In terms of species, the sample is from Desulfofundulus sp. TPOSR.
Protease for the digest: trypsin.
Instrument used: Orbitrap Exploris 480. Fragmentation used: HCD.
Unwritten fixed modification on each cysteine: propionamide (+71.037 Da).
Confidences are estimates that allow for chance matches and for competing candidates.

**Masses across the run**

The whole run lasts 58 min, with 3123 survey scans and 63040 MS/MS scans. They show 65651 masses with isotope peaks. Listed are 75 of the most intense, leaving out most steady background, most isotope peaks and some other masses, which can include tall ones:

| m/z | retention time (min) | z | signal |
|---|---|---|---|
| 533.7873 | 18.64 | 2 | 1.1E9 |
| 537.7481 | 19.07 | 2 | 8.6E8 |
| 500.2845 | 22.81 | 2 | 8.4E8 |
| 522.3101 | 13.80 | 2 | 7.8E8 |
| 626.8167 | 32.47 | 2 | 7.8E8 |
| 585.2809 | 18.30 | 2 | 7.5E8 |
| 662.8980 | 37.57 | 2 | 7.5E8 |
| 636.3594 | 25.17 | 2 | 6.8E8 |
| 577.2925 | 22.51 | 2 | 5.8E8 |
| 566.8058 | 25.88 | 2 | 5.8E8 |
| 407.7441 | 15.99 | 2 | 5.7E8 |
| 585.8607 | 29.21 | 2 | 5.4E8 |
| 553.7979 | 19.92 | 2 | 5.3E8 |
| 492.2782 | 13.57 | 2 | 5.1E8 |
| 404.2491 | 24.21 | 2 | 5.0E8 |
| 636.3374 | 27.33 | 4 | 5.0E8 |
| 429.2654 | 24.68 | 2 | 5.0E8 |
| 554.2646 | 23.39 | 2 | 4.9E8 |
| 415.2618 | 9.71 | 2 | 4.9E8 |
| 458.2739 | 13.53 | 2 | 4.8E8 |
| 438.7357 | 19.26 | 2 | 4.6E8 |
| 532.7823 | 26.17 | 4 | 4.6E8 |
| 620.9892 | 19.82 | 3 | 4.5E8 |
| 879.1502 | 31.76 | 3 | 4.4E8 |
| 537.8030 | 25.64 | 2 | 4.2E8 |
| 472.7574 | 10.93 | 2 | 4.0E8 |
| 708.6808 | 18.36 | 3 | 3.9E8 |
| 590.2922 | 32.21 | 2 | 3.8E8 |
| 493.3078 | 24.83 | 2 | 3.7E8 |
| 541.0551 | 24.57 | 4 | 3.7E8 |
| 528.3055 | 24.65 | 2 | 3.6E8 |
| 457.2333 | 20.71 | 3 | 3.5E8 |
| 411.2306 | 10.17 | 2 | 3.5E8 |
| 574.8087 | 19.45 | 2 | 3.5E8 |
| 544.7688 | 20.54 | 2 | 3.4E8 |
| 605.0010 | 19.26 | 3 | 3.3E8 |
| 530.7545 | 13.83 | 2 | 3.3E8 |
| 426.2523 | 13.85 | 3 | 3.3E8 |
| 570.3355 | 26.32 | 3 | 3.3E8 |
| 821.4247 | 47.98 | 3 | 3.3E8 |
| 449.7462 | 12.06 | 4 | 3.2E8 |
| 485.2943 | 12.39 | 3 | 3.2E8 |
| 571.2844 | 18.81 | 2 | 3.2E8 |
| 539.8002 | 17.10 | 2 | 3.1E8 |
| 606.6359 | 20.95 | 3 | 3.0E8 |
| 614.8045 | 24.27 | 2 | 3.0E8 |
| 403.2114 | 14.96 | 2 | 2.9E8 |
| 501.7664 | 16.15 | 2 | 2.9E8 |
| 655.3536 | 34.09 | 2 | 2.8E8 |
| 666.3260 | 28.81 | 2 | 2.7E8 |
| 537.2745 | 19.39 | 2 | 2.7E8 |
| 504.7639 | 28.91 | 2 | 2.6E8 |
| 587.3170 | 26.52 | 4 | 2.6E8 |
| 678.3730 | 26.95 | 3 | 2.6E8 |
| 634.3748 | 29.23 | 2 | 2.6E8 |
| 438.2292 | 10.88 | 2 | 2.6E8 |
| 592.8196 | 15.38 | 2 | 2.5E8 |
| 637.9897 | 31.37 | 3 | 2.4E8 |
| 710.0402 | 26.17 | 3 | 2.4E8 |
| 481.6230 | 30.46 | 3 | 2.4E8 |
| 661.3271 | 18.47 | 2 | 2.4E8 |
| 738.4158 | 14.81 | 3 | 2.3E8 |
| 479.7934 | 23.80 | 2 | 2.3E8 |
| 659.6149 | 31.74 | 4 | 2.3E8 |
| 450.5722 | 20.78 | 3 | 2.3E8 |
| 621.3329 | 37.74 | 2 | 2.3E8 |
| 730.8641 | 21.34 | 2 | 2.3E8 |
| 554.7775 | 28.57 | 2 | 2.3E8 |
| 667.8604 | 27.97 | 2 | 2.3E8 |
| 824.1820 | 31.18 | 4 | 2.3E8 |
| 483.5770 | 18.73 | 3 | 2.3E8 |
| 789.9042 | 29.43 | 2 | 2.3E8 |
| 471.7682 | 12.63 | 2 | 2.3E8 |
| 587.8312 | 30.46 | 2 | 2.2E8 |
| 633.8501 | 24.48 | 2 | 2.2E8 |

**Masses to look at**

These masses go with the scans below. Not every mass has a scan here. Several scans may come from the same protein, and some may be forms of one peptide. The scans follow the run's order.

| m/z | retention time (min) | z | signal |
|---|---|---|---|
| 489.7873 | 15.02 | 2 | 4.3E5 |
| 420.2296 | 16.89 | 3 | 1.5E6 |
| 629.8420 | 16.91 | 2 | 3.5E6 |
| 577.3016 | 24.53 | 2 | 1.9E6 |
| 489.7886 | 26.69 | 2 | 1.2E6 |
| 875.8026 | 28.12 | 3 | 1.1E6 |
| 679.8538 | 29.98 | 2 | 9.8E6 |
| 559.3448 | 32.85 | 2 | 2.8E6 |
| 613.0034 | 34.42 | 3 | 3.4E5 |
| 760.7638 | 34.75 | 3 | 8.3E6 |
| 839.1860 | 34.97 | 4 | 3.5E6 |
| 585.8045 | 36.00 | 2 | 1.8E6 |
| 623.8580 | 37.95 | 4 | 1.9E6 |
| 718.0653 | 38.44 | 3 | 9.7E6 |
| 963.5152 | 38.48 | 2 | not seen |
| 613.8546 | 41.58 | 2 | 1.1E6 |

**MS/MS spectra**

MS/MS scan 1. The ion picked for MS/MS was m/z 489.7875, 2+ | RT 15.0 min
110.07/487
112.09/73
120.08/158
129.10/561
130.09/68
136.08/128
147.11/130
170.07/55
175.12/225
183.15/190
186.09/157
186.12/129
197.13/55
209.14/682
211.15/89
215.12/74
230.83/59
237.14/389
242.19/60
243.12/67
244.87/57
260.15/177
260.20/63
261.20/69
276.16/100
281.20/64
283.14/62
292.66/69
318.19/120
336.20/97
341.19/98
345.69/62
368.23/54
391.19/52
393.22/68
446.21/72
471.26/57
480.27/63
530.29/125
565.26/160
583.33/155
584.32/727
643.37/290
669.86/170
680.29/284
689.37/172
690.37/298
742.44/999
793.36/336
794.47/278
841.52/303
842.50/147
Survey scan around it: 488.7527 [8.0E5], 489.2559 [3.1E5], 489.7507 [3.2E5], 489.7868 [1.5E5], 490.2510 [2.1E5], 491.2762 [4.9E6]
Explained peaks: {"110.07": "imm H", "112.09": "imm R-NH3", "120.08": "imm F", "175.12": "y1", "209.14": "a2", "237.14": "b2", "318.19": "b3-H2O", "336.20": "b3", "393.22": "y3", "530.29": "y4", "643.37": "y5", "742.44": "y6", "841.52": "y7"}
What it could be:
- HVVLHAFR: confident, 99%

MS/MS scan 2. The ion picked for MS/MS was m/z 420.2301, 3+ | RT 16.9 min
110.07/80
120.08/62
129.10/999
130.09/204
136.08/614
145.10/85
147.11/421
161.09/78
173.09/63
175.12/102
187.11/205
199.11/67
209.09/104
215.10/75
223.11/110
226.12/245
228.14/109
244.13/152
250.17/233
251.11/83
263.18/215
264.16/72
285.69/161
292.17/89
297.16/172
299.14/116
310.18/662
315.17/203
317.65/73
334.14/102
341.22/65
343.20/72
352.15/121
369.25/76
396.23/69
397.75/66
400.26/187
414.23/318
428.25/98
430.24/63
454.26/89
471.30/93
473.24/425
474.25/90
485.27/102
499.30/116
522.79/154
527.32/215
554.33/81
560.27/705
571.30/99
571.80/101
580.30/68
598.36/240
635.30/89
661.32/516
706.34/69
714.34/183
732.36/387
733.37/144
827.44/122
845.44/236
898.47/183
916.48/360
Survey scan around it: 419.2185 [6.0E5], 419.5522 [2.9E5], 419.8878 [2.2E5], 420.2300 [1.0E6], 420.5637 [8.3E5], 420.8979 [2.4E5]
Explained peaks: {"129.10": "y1-H2O", "130.09": "y1-NH3", "136.08": "imm Y", "145.10": "int AT-CO", "147.11": "y1", "173.09": "int AT", "187.11": "a2", "199.11": "b4-NH3 2+", "215.10": "b2", "223.11": "int SY-CO", "244.13": "int DK", "251.11": "int SY", "264.16": "b5 2+", "292.17": "y2-H2O", "310.18": "y2", "315.17": "int DKA", "334.14": "int TSY-H2O", "343.20": "b3", "352.15": "int TSY", "396.23": "b4-H2O", "414.23": "b4", "428.25": "int DKAL", "473.24": "y3", "522.79": "y9 2+", "527.32": "b5", "560.27": "y4", "571.30": "y10-H2O 2+", "571.80": "y10-H2O 2+ M+1", "580.30": "y10 2+", "598.36": "b6", "661.32": "y5", "714.34": "y6-H2O", "732.36": "y6", "827.44": "y7-H2O", "845.44": "y7", "898.47": "y8-H2O", "916.48": "y8"}
What it could be:
- VDKALATSYYK: confident, 99%

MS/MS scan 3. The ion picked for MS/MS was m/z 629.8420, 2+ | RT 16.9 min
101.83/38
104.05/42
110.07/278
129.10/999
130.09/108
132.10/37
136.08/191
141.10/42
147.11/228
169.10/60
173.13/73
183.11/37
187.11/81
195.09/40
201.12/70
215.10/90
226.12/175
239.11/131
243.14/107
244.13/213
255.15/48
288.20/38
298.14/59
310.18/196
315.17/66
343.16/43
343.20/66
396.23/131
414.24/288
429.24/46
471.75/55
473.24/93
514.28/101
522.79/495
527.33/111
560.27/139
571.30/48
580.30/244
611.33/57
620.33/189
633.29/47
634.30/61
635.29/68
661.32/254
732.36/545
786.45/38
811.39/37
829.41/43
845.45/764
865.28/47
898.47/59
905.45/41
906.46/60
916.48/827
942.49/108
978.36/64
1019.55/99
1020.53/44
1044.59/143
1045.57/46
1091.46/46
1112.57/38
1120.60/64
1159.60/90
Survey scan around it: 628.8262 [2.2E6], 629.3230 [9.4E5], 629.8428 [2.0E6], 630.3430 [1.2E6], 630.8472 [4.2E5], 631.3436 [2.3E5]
The same neutral mass as scan 2, at another charge and at about the same time. The peaks in common include that scan's y3, y4, y5, y6, y7, y8, y9 2+ and y10 2+.
Explained peaks: {"129.10": "y1-H2O", "130.09": "y1-NH3", "136.08": "imm Y", "147.11": "y1", "187.11": "a2", "215.10": "b2", "244.13": "int DK", "310.18": "y2", "315.17": "int DKA", "343.20": "b3", "396.23": "b4-H2O", "414.24": "b4", "473.24": "y3", "514.28": "y9-NH3 2+", "522.79": "y9 2+", "527.33": "b5", "560.27": "y4", "571.30": "y10-H2O 2+", "580.30": "y10 2+", "661.32": "y5", "732.36": "y6", "786.45": "b8", "845.45": "y7", "898.47": "y8-H2O", "916.48": "y8", "1044.59": "y9", "1112.57": "b10", "1159.60": "y10"}
What it could be:
- VDKALATSYYK: confident, 99%

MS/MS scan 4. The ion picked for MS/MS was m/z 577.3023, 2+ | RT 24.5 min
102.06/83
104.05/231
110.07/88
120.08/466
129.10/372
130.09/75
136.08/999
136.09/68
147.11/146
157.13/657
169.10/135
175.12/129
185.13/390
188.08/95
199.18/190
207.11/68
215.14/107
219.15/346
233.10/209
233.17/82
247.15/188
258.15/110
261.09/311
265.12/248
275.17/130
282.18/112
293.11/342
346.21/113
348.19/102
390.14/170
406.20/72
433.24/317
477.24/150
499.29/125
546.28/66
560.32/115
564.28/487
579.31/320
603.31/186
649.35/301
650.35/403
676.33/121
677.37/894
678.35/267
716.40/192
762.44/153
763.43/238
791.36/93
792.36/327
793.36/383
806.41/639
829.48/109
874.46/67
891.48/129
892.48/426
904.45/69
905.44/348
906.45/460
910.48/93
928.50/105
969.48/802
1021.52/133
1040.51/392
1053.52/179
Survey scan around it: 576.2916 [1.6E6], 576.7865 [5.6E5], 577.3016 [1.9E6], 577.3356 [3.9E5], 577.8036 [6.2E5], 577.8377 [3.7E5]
Explained peaks: {"102.06": "imm E", "104.05": "imm M", "129.10": "y1-H2O", "130.09": "y1-NH3", "136.08": "imm Y", "147.11": "y1", "157.13": "a2", "185.13": "b2", "258.15": "y2-NH3", "265.12": "int YE-CO", "275.17": "y2", "293.11": "int YE", "346.21": "y3", "348.19": "b3", "406.20": "int YEI", "433.24": "y4", "477.24": "b4", "564.28": "y5", "677.37": "y6", "806.41": "y7", "969.48": "y8", "1040.51": "y9"}
What it could be:
- LAYEIMSAQK: confident, 99%

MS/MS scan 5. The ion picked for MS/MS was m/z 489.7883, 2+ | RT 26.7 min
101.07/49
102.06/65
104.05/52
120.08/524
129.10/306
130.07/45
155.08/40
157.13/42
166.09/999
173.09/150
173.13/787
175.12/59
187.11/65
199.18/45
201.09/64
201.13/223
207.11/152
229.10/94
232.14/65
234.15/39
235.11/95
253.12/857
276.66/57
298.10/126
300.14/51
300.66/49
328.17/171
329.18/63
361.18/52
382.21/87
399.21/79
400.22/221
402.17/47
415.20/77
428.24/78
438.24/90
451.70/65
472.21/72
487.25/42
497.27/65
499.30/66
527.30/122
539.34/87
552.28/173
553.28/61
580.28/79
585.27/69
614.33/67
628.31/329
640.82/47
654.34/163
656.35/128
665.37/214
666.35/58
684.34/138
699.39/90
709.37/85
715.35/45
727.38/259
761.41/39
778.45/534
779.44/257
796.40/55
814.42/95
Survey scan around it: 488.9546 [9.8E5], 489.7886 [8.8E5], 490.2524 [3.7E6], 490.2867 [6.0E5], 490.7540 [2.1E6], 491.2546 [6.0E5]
Explained peaks: {"120.08": "imm F", "129.10": "y1-H2O", "173.13": "a2", "201.13": "b2", "234.15": "y2", "438.24": "y4", "552.28": "y5", "665.37": "y6", "761.41": "y7-NH3", "778.45": "y7"}
What it could be:
- TVLLNGFSK: confident, 99%

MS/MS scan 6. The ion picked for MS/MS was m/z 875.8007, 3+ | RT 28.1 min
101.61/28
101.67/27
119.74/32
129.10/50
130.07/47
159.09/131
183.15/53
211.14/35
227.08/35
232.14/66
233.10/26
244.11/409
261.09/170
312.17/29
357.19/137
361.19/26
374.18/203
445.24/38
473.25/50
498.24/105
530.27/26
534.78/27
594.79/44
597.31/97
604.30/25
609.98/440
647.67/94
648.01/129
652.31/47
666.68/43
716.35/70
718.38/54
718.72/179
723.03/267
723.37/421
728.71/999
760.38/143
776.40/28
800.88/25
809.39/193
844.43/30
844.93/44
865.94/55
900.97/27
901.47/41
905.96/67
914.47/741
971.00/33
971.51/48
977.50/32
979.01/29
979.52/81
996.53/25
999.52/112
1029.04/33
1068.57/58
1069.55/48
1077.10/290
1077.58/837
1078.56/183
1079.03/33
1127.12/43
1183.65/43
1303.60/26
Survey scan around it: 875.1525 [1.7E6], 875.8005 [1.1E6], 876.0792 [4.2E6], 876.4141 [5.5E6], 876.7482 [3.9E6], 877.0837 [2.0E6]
Explained peaks: {"232.14": "y2", "233.10": "a2", "261.09": "b2", "374.18": "b3", "473.25": "b4", "844.43": "y15 2+", "844.93": "y15 2+ M+1", "900.97": "y16 2+", "901.47": "y16 2+ M+1", "979.01": "y18 2+", "1068.57": "y20-NH3 2+"}
What it could be:
- MELVPVGVIHSPYRVPGEAPHQGR: fairly confident, 90%

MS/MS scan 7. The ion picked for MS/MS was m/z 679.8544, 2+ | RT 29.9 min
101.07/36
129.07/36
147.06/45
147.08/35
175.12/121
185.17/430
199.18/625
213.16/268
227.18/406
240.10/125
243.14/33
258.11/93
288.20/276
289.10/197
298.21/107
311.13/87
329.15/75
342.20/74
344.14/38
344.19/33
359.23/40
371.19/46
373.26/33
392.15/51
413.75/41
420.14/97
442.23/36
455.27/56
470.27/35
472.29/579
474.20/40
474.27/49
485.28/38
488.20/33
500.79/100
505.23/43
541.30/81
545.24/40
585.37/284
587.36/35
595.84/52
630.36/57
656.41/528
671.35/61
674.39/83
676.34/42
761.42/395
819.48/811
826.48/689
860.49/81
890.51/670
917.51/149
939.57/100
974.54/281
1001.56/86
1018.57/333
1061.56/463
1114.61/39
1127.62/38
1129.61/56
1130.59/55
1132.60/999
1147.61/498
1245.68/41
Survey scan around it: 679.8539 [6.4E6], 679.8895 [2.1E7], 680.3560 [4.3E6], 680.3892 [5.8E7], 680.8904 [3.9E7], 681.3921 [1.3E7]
Explained peaks: {"147.06": "a1", "175.12": "y1", "289.10": "b3", "373.26": "y3", "392.15": "a4", "413.75": "y8 2+", "420.14": "b4", "470.27": "y4-H2O", "630.36": "y6", "671.35": "prec-NH3 2+", "826.48": "y8", "939.57": "y9", "1127.62": "y11"}
What it could be:
- CGGMLPVAADVVR: fairly confident, 90%
Probably mixed in: IIASGGVSSLADLR/2 at m/z 679.89, with b2 227.18, y2 288.20, b3 298.21, y4 474.27, y5 587.36, y6 674.39, y7 761.42, y8 860.49, y9 917.51, y10 974.54, y11 1061.56, y12 1132.60, y13 1245.68

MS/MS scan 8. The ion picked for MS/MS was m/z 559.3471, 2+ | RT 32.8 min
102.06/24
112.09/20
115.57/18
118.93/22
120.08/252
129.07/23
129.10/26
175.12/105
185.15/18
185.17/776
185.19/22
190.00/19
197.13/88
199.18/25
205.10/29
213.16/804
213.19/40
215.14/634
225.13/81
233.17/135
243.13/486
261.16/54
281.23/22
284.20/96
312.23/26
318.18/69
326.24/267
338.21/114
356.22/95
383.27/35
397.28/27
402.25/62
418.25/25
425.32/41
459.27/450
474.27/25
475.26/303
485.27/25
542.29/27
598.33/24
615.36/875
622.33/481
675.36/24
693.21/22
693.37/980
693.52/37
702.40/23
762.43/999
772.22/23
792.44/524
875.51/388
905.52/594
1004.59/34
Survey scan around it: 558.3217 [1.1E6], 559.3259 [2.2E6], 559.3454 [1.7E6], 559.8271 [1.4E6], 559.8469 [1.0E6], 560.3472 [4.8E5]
Explained peaks: {"112.09": "imm R-NH3", "120.08": "imm F", "175.12": "y1", "185.17": "a2", "205.10": "int FG", "213.16": "b2", "284.20": "int LVA", "312.23": "int VLV", "318.18": "int VAF", "326.24": "b3", "383.27": "int VLVA", "418.25": "y4", "425.32": "b4", "475.26": "y5", "622.33": "y6", "675.36": "y7-H2O", "693.37": "y7", "792.44": "y8", "905.52": "y9", "1004.59": "y10"}
What it could be:
- LVLVAFGTAAR: fairly confident, 90%
Probably mixed in: EIIFGVGGGIR/2 at m/z 559.33, with b2 243.13, b3 356.22, y4 402.25, y5 459.27, y7 615.36, y8 762.43, y9 875.51

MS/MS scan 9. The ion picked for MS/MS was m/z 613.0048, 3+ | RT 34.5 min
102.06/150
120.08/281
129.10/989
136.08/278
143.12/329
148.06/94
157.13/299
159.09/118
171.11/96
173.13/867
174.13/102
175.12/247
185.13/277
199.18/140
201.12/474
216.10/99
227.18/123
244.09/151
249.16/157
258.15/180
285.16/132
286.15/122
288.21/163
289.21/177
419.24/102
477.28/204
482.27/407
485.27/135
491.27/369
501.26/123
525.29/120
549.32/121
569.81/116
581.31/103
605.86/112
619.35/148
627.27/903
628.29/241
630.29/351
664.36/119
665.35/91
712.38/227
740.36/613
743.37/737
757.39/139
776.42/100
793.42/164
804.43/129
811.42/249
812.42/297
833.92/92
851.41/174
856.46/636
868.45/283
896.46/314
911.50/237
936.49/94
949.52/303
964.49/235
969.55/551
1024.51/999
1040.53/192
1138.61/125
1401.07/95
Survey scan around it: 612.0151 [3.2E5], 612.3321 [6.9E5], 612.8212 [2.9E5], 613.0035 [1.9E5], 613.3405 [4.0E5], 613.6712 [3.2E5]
Explained peaks: {"102.06": "a1", "136.08": "imm Y", "175.12": "y1", "286.15": "b2", "482.27": "b8-H2O 2+", "485.27": "y7 2+", "491.27": "b8 2+", "549.32": "y8 2+", "605.86": "y9 2+", "627.27": "b5", "630.29": "y4", "740.36": "b6", "743.37": "y5", "776.42": "y12 2+", "856.46": "y6", "868.45": "b7", "969.55": "y7"}
What it could be:
- ERPEDIKLLLEYYR: confident, 99%

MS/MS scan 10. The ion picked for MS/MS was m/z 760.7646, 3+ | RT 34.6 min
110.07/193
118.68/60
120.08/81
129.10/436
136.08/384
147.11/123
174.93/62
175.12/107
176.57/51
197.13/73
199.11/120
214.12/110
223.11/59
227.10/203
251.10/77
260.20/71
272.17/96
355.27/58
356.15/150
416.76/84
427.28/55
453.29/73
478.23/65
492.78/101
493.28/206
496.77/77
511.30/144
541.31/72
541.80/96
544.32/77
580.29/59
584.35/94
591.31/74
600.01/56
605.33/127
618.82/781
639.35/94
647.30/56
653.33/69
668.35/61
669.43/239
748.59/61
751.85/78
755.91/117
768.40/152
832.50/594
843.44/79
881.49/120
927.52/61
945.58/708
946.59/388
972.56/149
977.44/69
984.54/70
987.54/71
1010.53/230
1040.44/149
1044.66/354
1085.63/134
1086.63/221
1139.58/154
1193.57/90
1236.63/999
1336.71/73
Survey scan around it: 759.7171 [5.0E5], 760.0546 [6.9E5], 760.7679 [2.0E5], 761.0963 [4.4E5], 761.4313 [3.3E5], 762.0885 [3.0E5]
Explained peaks: {"110.07": "imm H", "129.10": "y1-H2O", "136.08": "imm Y", "147.11": "y1", "197.13": "int VP", "199.11": "int PE-CO", "227.10": "int PE", "260.20": "y2", "355.27": "b3", "356.15": "int PEE", "416.76": "b7 2+", "478.23": "int NSLY", "496.77": "y8-H2O 2+", "511.30": "y4", "618.82": "y10 2+", "639.35": "y5", "668.35": "y11 2+", "669.43": "b6", "768.40": "y6", "832.50": "b7", "881.49": "y7", "945.58": "b8", "1010.53": "y8", "1044.66": "b9", "1139.58": "y9", "1236.63": "y10"}
What it could be:
- KLINSLYIVPEELEQHNLK: confident, 99%

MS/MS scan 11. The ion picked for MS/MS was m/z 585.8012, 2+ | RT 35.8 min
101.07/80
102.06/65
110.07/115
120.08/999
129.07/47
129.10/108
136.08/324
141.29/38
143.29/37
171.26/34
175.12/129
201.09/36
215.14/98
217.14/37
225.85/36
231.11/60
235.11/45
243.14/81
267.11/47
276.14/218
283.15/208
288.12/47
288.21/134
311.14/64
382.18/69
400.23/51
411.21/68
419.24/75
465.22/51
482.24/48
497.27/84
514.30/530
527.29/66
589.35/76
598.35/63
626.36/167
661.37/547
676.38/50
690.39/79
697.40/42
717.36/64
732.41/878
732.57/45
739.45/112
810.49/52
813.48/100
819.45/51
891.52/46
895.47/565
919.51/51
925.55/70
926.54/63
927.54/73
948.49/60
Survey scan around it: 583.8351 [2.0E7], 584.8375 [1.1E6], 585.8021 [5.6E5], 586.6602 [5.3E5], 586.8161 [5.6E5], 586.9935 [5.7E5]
Explained peaks: {"101.07": "a2", "102.06": "imm E", "120.08": "imm F", "129.07": "b2", "136.08": "imm Y", "175.12": "y1", "215.14": "int EI-CO", "235.11": "int YA", "243.14": "int EI", "276.14": "b3", "283.15": "int FY-CO", "288.21": "y2", "311.14": "int FY", "382.18": "int AFY", "497.27": "y4-NH3", "514.30": "y4", "661.37": "y5", "732.41": "y6", "895.47": "y7"}
What it could be:
- GAFYAFPEIR: confident, 99%

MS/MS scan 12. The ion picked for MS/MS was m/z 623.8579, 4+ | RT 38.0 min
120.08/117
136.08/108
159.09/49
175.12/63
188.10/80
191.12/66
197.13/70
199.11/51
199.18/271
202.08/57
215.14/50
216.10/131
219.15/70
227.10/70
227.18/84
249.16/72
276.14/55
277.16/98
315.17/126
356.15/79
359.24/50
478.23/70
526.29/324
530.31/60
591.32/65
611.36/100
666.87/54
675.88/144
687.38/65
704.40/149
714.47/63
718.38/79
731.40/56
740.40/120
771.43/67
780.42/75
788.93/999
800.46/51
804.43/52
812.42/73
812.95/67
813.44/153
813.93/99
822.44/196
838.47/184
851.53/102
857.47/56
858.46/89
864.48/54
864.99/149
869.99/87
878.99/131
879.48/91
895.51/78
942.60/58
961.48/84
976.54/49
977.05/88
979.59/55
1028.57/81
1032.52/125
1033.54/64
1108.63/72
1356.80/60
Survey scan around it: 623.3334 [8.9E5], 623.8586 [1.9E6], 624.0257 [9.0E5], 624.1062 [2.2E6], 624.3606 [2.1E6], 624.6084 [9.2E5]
Explained peaks: {"136.08": "imm Y", "175.12": "y1", "197.13": "int VP", "199.11": "int PE-CO", "199.18": "a2", "202.08": "int NS", "227.10": "int PE", "227.18": "b2", "249.16": "int LY-CO", "277.16": "int LY", "315.17": "int INS", "356.15": "int PEE", "359.24": "y3", "526.29": "y13 3+", "611.36": "y10 2+", "666.87": "y11-H2O 2+", "675.88": "y11 2+", "687.38": "b6-NH3", "704.40": "b6", "714.47": "y6", "731.40": "y12-H2O 2+", "740.40": "y12 2+", "780.42": "y13-NH3 2+", "788.93": "y13 2+", "800.46": "b7-NH3", "838.47": "y14 2+", "851.53": "y7", "976.54": "y16 2+", "979.59": "y8", "1108.63": "y9"}
What it could be:
- LINSLYIVPEELEQHNLKLAR: confident, 99%

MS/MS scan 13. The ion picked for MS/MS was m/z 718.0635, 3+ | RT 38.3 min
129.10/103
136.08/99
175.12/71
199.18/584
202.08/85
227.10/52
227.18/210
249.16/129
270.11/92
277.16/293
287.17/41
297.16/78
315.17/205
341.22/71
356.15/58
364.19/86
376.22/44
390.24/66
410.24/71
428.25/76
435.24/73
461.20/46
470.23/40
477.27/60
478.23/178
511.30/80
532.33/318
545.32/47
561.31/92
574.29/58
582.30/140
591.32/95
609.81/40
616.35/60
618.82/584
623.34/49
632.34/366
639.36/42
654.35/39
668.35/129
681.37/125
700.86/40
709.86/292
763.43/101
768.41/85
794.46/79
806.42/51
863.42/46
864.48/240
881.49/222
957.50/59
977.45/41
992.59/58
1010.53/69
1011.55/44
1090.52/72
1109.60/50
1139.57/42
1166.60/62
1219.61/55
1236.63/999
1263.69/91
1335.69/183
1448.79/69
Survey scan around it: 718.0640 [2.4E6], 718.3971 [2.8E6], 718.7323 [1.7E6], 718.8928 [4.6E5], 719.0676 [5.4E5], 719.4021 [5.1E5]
Compared with scan 10, the neutral mass is about 128.10 Da lighter. The peaks in common include scan 10's y5, y6, y7, y8, y9, y10, y10 2+ and y11 2+. Shifted by that mass: that scan's b3 to 227.18 (b2 here).
Explained peaks: {"129.10": "y1-H2O", "136.08": "imm Y", "199.18": "a2", "202.08": "int NS", "227.10": "int PE", "227.18": "b2", "249.16": "int LY-CO", "277.16": "int LY", "297.16": "int INS-H2O", "315.17": "int INS", "341.22": "b3", "356.15": "int PEE", "364.19": "int SLY", "376.22": "int YIV", "390.24": "int LYI", "410.24": "b4-H2O", "428.25": "b4", "511.30": "y4", "609.81": "y10-H2O 2+", "618.82": "y10 2+", "639.36": "y5", "668.35": "y11 2+", "768.41": "y6", "806.42": "y13 2+", "881.49": "y7", "1010.53": "y8", "1011.55": "y17-NH3 2+", "1139.57": "y9", "1219.61": "y10-NH3", "1236.63": "y10", "1335.69": "y11", "1448.79": "y12"}
What it could be:
- LINSLYIVPEELEQHNLK: confident, 99%

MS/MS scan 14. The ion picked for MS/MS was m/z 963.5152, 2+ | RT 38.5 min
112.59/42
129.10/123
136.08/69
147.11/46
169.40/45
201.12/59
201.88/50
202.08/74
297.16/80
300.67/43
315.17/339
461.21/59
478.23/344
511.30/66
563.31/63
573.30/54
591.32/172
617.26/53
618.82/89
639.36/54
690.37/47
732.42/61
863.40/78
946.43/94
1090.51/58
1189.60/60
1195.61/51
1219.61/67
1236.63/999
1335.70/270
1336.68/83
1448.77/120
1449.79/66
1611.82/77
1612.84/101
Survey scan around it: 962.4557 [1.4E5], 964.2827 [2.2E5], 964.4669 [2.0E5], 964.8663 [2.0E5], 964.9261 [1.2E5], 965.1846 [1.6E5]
Relative to scan 13, the neutral mass is about 226.15 Da lighter. Recurring here: scan 13's y4, y5, y10, y10 2+, y11 and y12.
Explained peaks: {"129.10": "y1-H2O", "136.08": "imm Y", "147.11": "y1", "201.12": "int SL", "202.08": "b2", "297.16": "b3-H2O", "315.17": "b3", "461.21": "b4-NH3", "478.23": "b4", "511.30": "y4", "573.30": "b5-H2O", "591.32": "b5", "618.82": "y10 2+", "639.36": "y5", "1219.61": "y10-NH3", "1236.63": "y10", "1335.70": "y11", "1448.77": "y12"}
What it could be:
- NSLYIVPEELEQHNLK: fairly confident, 90%

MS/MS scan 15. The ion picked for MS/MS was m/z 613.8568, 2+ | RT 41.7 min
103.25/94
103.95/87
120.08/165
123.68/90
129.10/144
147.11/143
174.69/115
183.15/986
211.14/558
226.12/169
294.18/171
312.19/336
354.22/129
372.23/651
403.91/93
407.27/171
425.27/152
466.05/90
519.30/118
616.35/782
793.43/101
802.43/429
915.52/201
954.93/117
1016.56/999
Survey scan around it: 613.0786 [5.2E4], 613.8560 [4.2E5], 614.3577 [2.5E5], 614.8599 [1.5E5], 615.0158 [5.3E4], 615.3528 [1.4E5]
Explained peaks: {"120.08": "imm F", "129.10": "y1-H2O", "147.11": "y1", "183.15": "a2", "211.14": "b2", "226.12": "int PQ", "294.18": "b3-H2O", "312.19": "b3", "354.22": "y3-H2O", "372.23": "y3", "407.27": "b4-H2O", "425.27": "b4", "519.30": "y4", "616.35": "y5", "802.43": "y6", "915.52": "y7", "1016.56": "y8"}
What it could be:
- PITLWPFPQK: confident, 99%

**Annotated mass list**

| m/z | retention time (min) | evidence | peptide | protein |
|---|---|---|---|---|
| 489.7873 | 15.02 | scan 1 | HVVLHAFR | Aminotransferase (A0A1M6KAC3) |
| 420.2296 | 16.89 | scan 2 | VDKALATSYYK | TIGR00255 family protein (A0A1M6BQM2) |
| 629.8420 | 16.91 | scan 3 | VDKALATSYYK | TIGR00255 family protein (A0A1M6BQM2) |
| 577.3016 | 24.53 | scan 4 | LAYEIMSAQK | Transcriptional regulator containing PAS, AAA-type ATPase, and DNA-binding Fis domains (A0A1M6AD35) |
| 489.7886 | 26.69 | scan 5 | TVLLNGFSK | Aminotransferase (A0A1M6KAC3) |
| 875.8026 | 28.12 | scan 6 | MELVPVGVIHSPYRVPGEAPHQGR | tRNA-Thr(GGU) m(6)t(6)A37 methyltransferase TsaA (A0A1M6CQZ8) |
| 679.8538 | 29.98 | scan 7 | CGGMLPVAADVVR | 2-oxoglutarate ferredoxin oxidoreductase subunit alpha (A0A1M6I7F4) |
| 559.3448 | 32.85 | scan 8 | LVLVAFGTAAR | 2-oxoglutarate ferredoxin oxidoreductase subunit alpha (A0A1M6I7F4) |
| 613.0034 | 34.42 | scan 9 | ERPEDIKLLLEYYR | Transcriptional regulator containing PAS, AAA-type ATPase, and DNA-binding Fis domains (A0A1M6AD35) |
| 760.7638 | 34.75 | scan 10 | KLINSLYIVPEELEQHNLK | 2-oxoglutarate ferredoxin oxidoreductase subunit alpha (A0A1M6I7F4) |
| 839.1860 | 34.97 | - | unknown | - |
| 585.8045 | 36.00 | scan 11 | GAFYAFPEIR | Aminotransferase (A0A1M6KAC3) |
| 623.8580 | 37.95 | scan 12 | LINSLYIVPEELEQHNLKLAR | 2-oxoglutarate ferredoxin oxidoreductase subunit alpha (A0A1M6I7F4) |
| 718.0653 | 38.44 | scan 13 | LINSLYIVPEELEQHNLK | 2-oxoglutarate ferredoxin oxidoreductase subunit alpha (A0A1M6I7F4) |
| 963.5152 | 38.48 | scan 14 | NSLYIVPEELEQHNLK | 2-oxoglutarate ferredoxin oxidoreductase subunit alpha (A0A1M6I7F4) |
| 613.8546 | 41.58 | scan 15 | PITLWPFPQK | 2-oxoglutarate ferredoxin oxidoreductase subunit alpha (A0A1M6I7F4) |

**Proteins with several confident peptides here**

- Scans 1, 5 and 11: 3 peptides of Aminotransferase (SAMN02745219_02827, A0A1M6KAC3, Desulfofundulus thermosubterraneus). These scans cover residues 230-238, 302-309 and 320-329 of its 418 residues.
- Scans 4 and 9: 2 peptides of Transcriptional regulator containing PAS, AAA-type ATPase, and DNA-binding Fis domains (SAMN02745219_00106, A0A1M6AD35, Desulfofundulus thermosubterraneus). These scans cover residues 265-274 and 455-468 of its 606 residues.
- Scans 7, 8, 10, 12, 13, 14 and 15: 7 peptides of 2-oxoglutarate ferredoxin oxidoreductase subunit alpha (SAMN02745219_02230, A0A1M6I7F4, Desulfofundulus thermosubterraneus). These scans cover residues 205-226, 248-258, 279-288 and 330-342 of its 353 residues.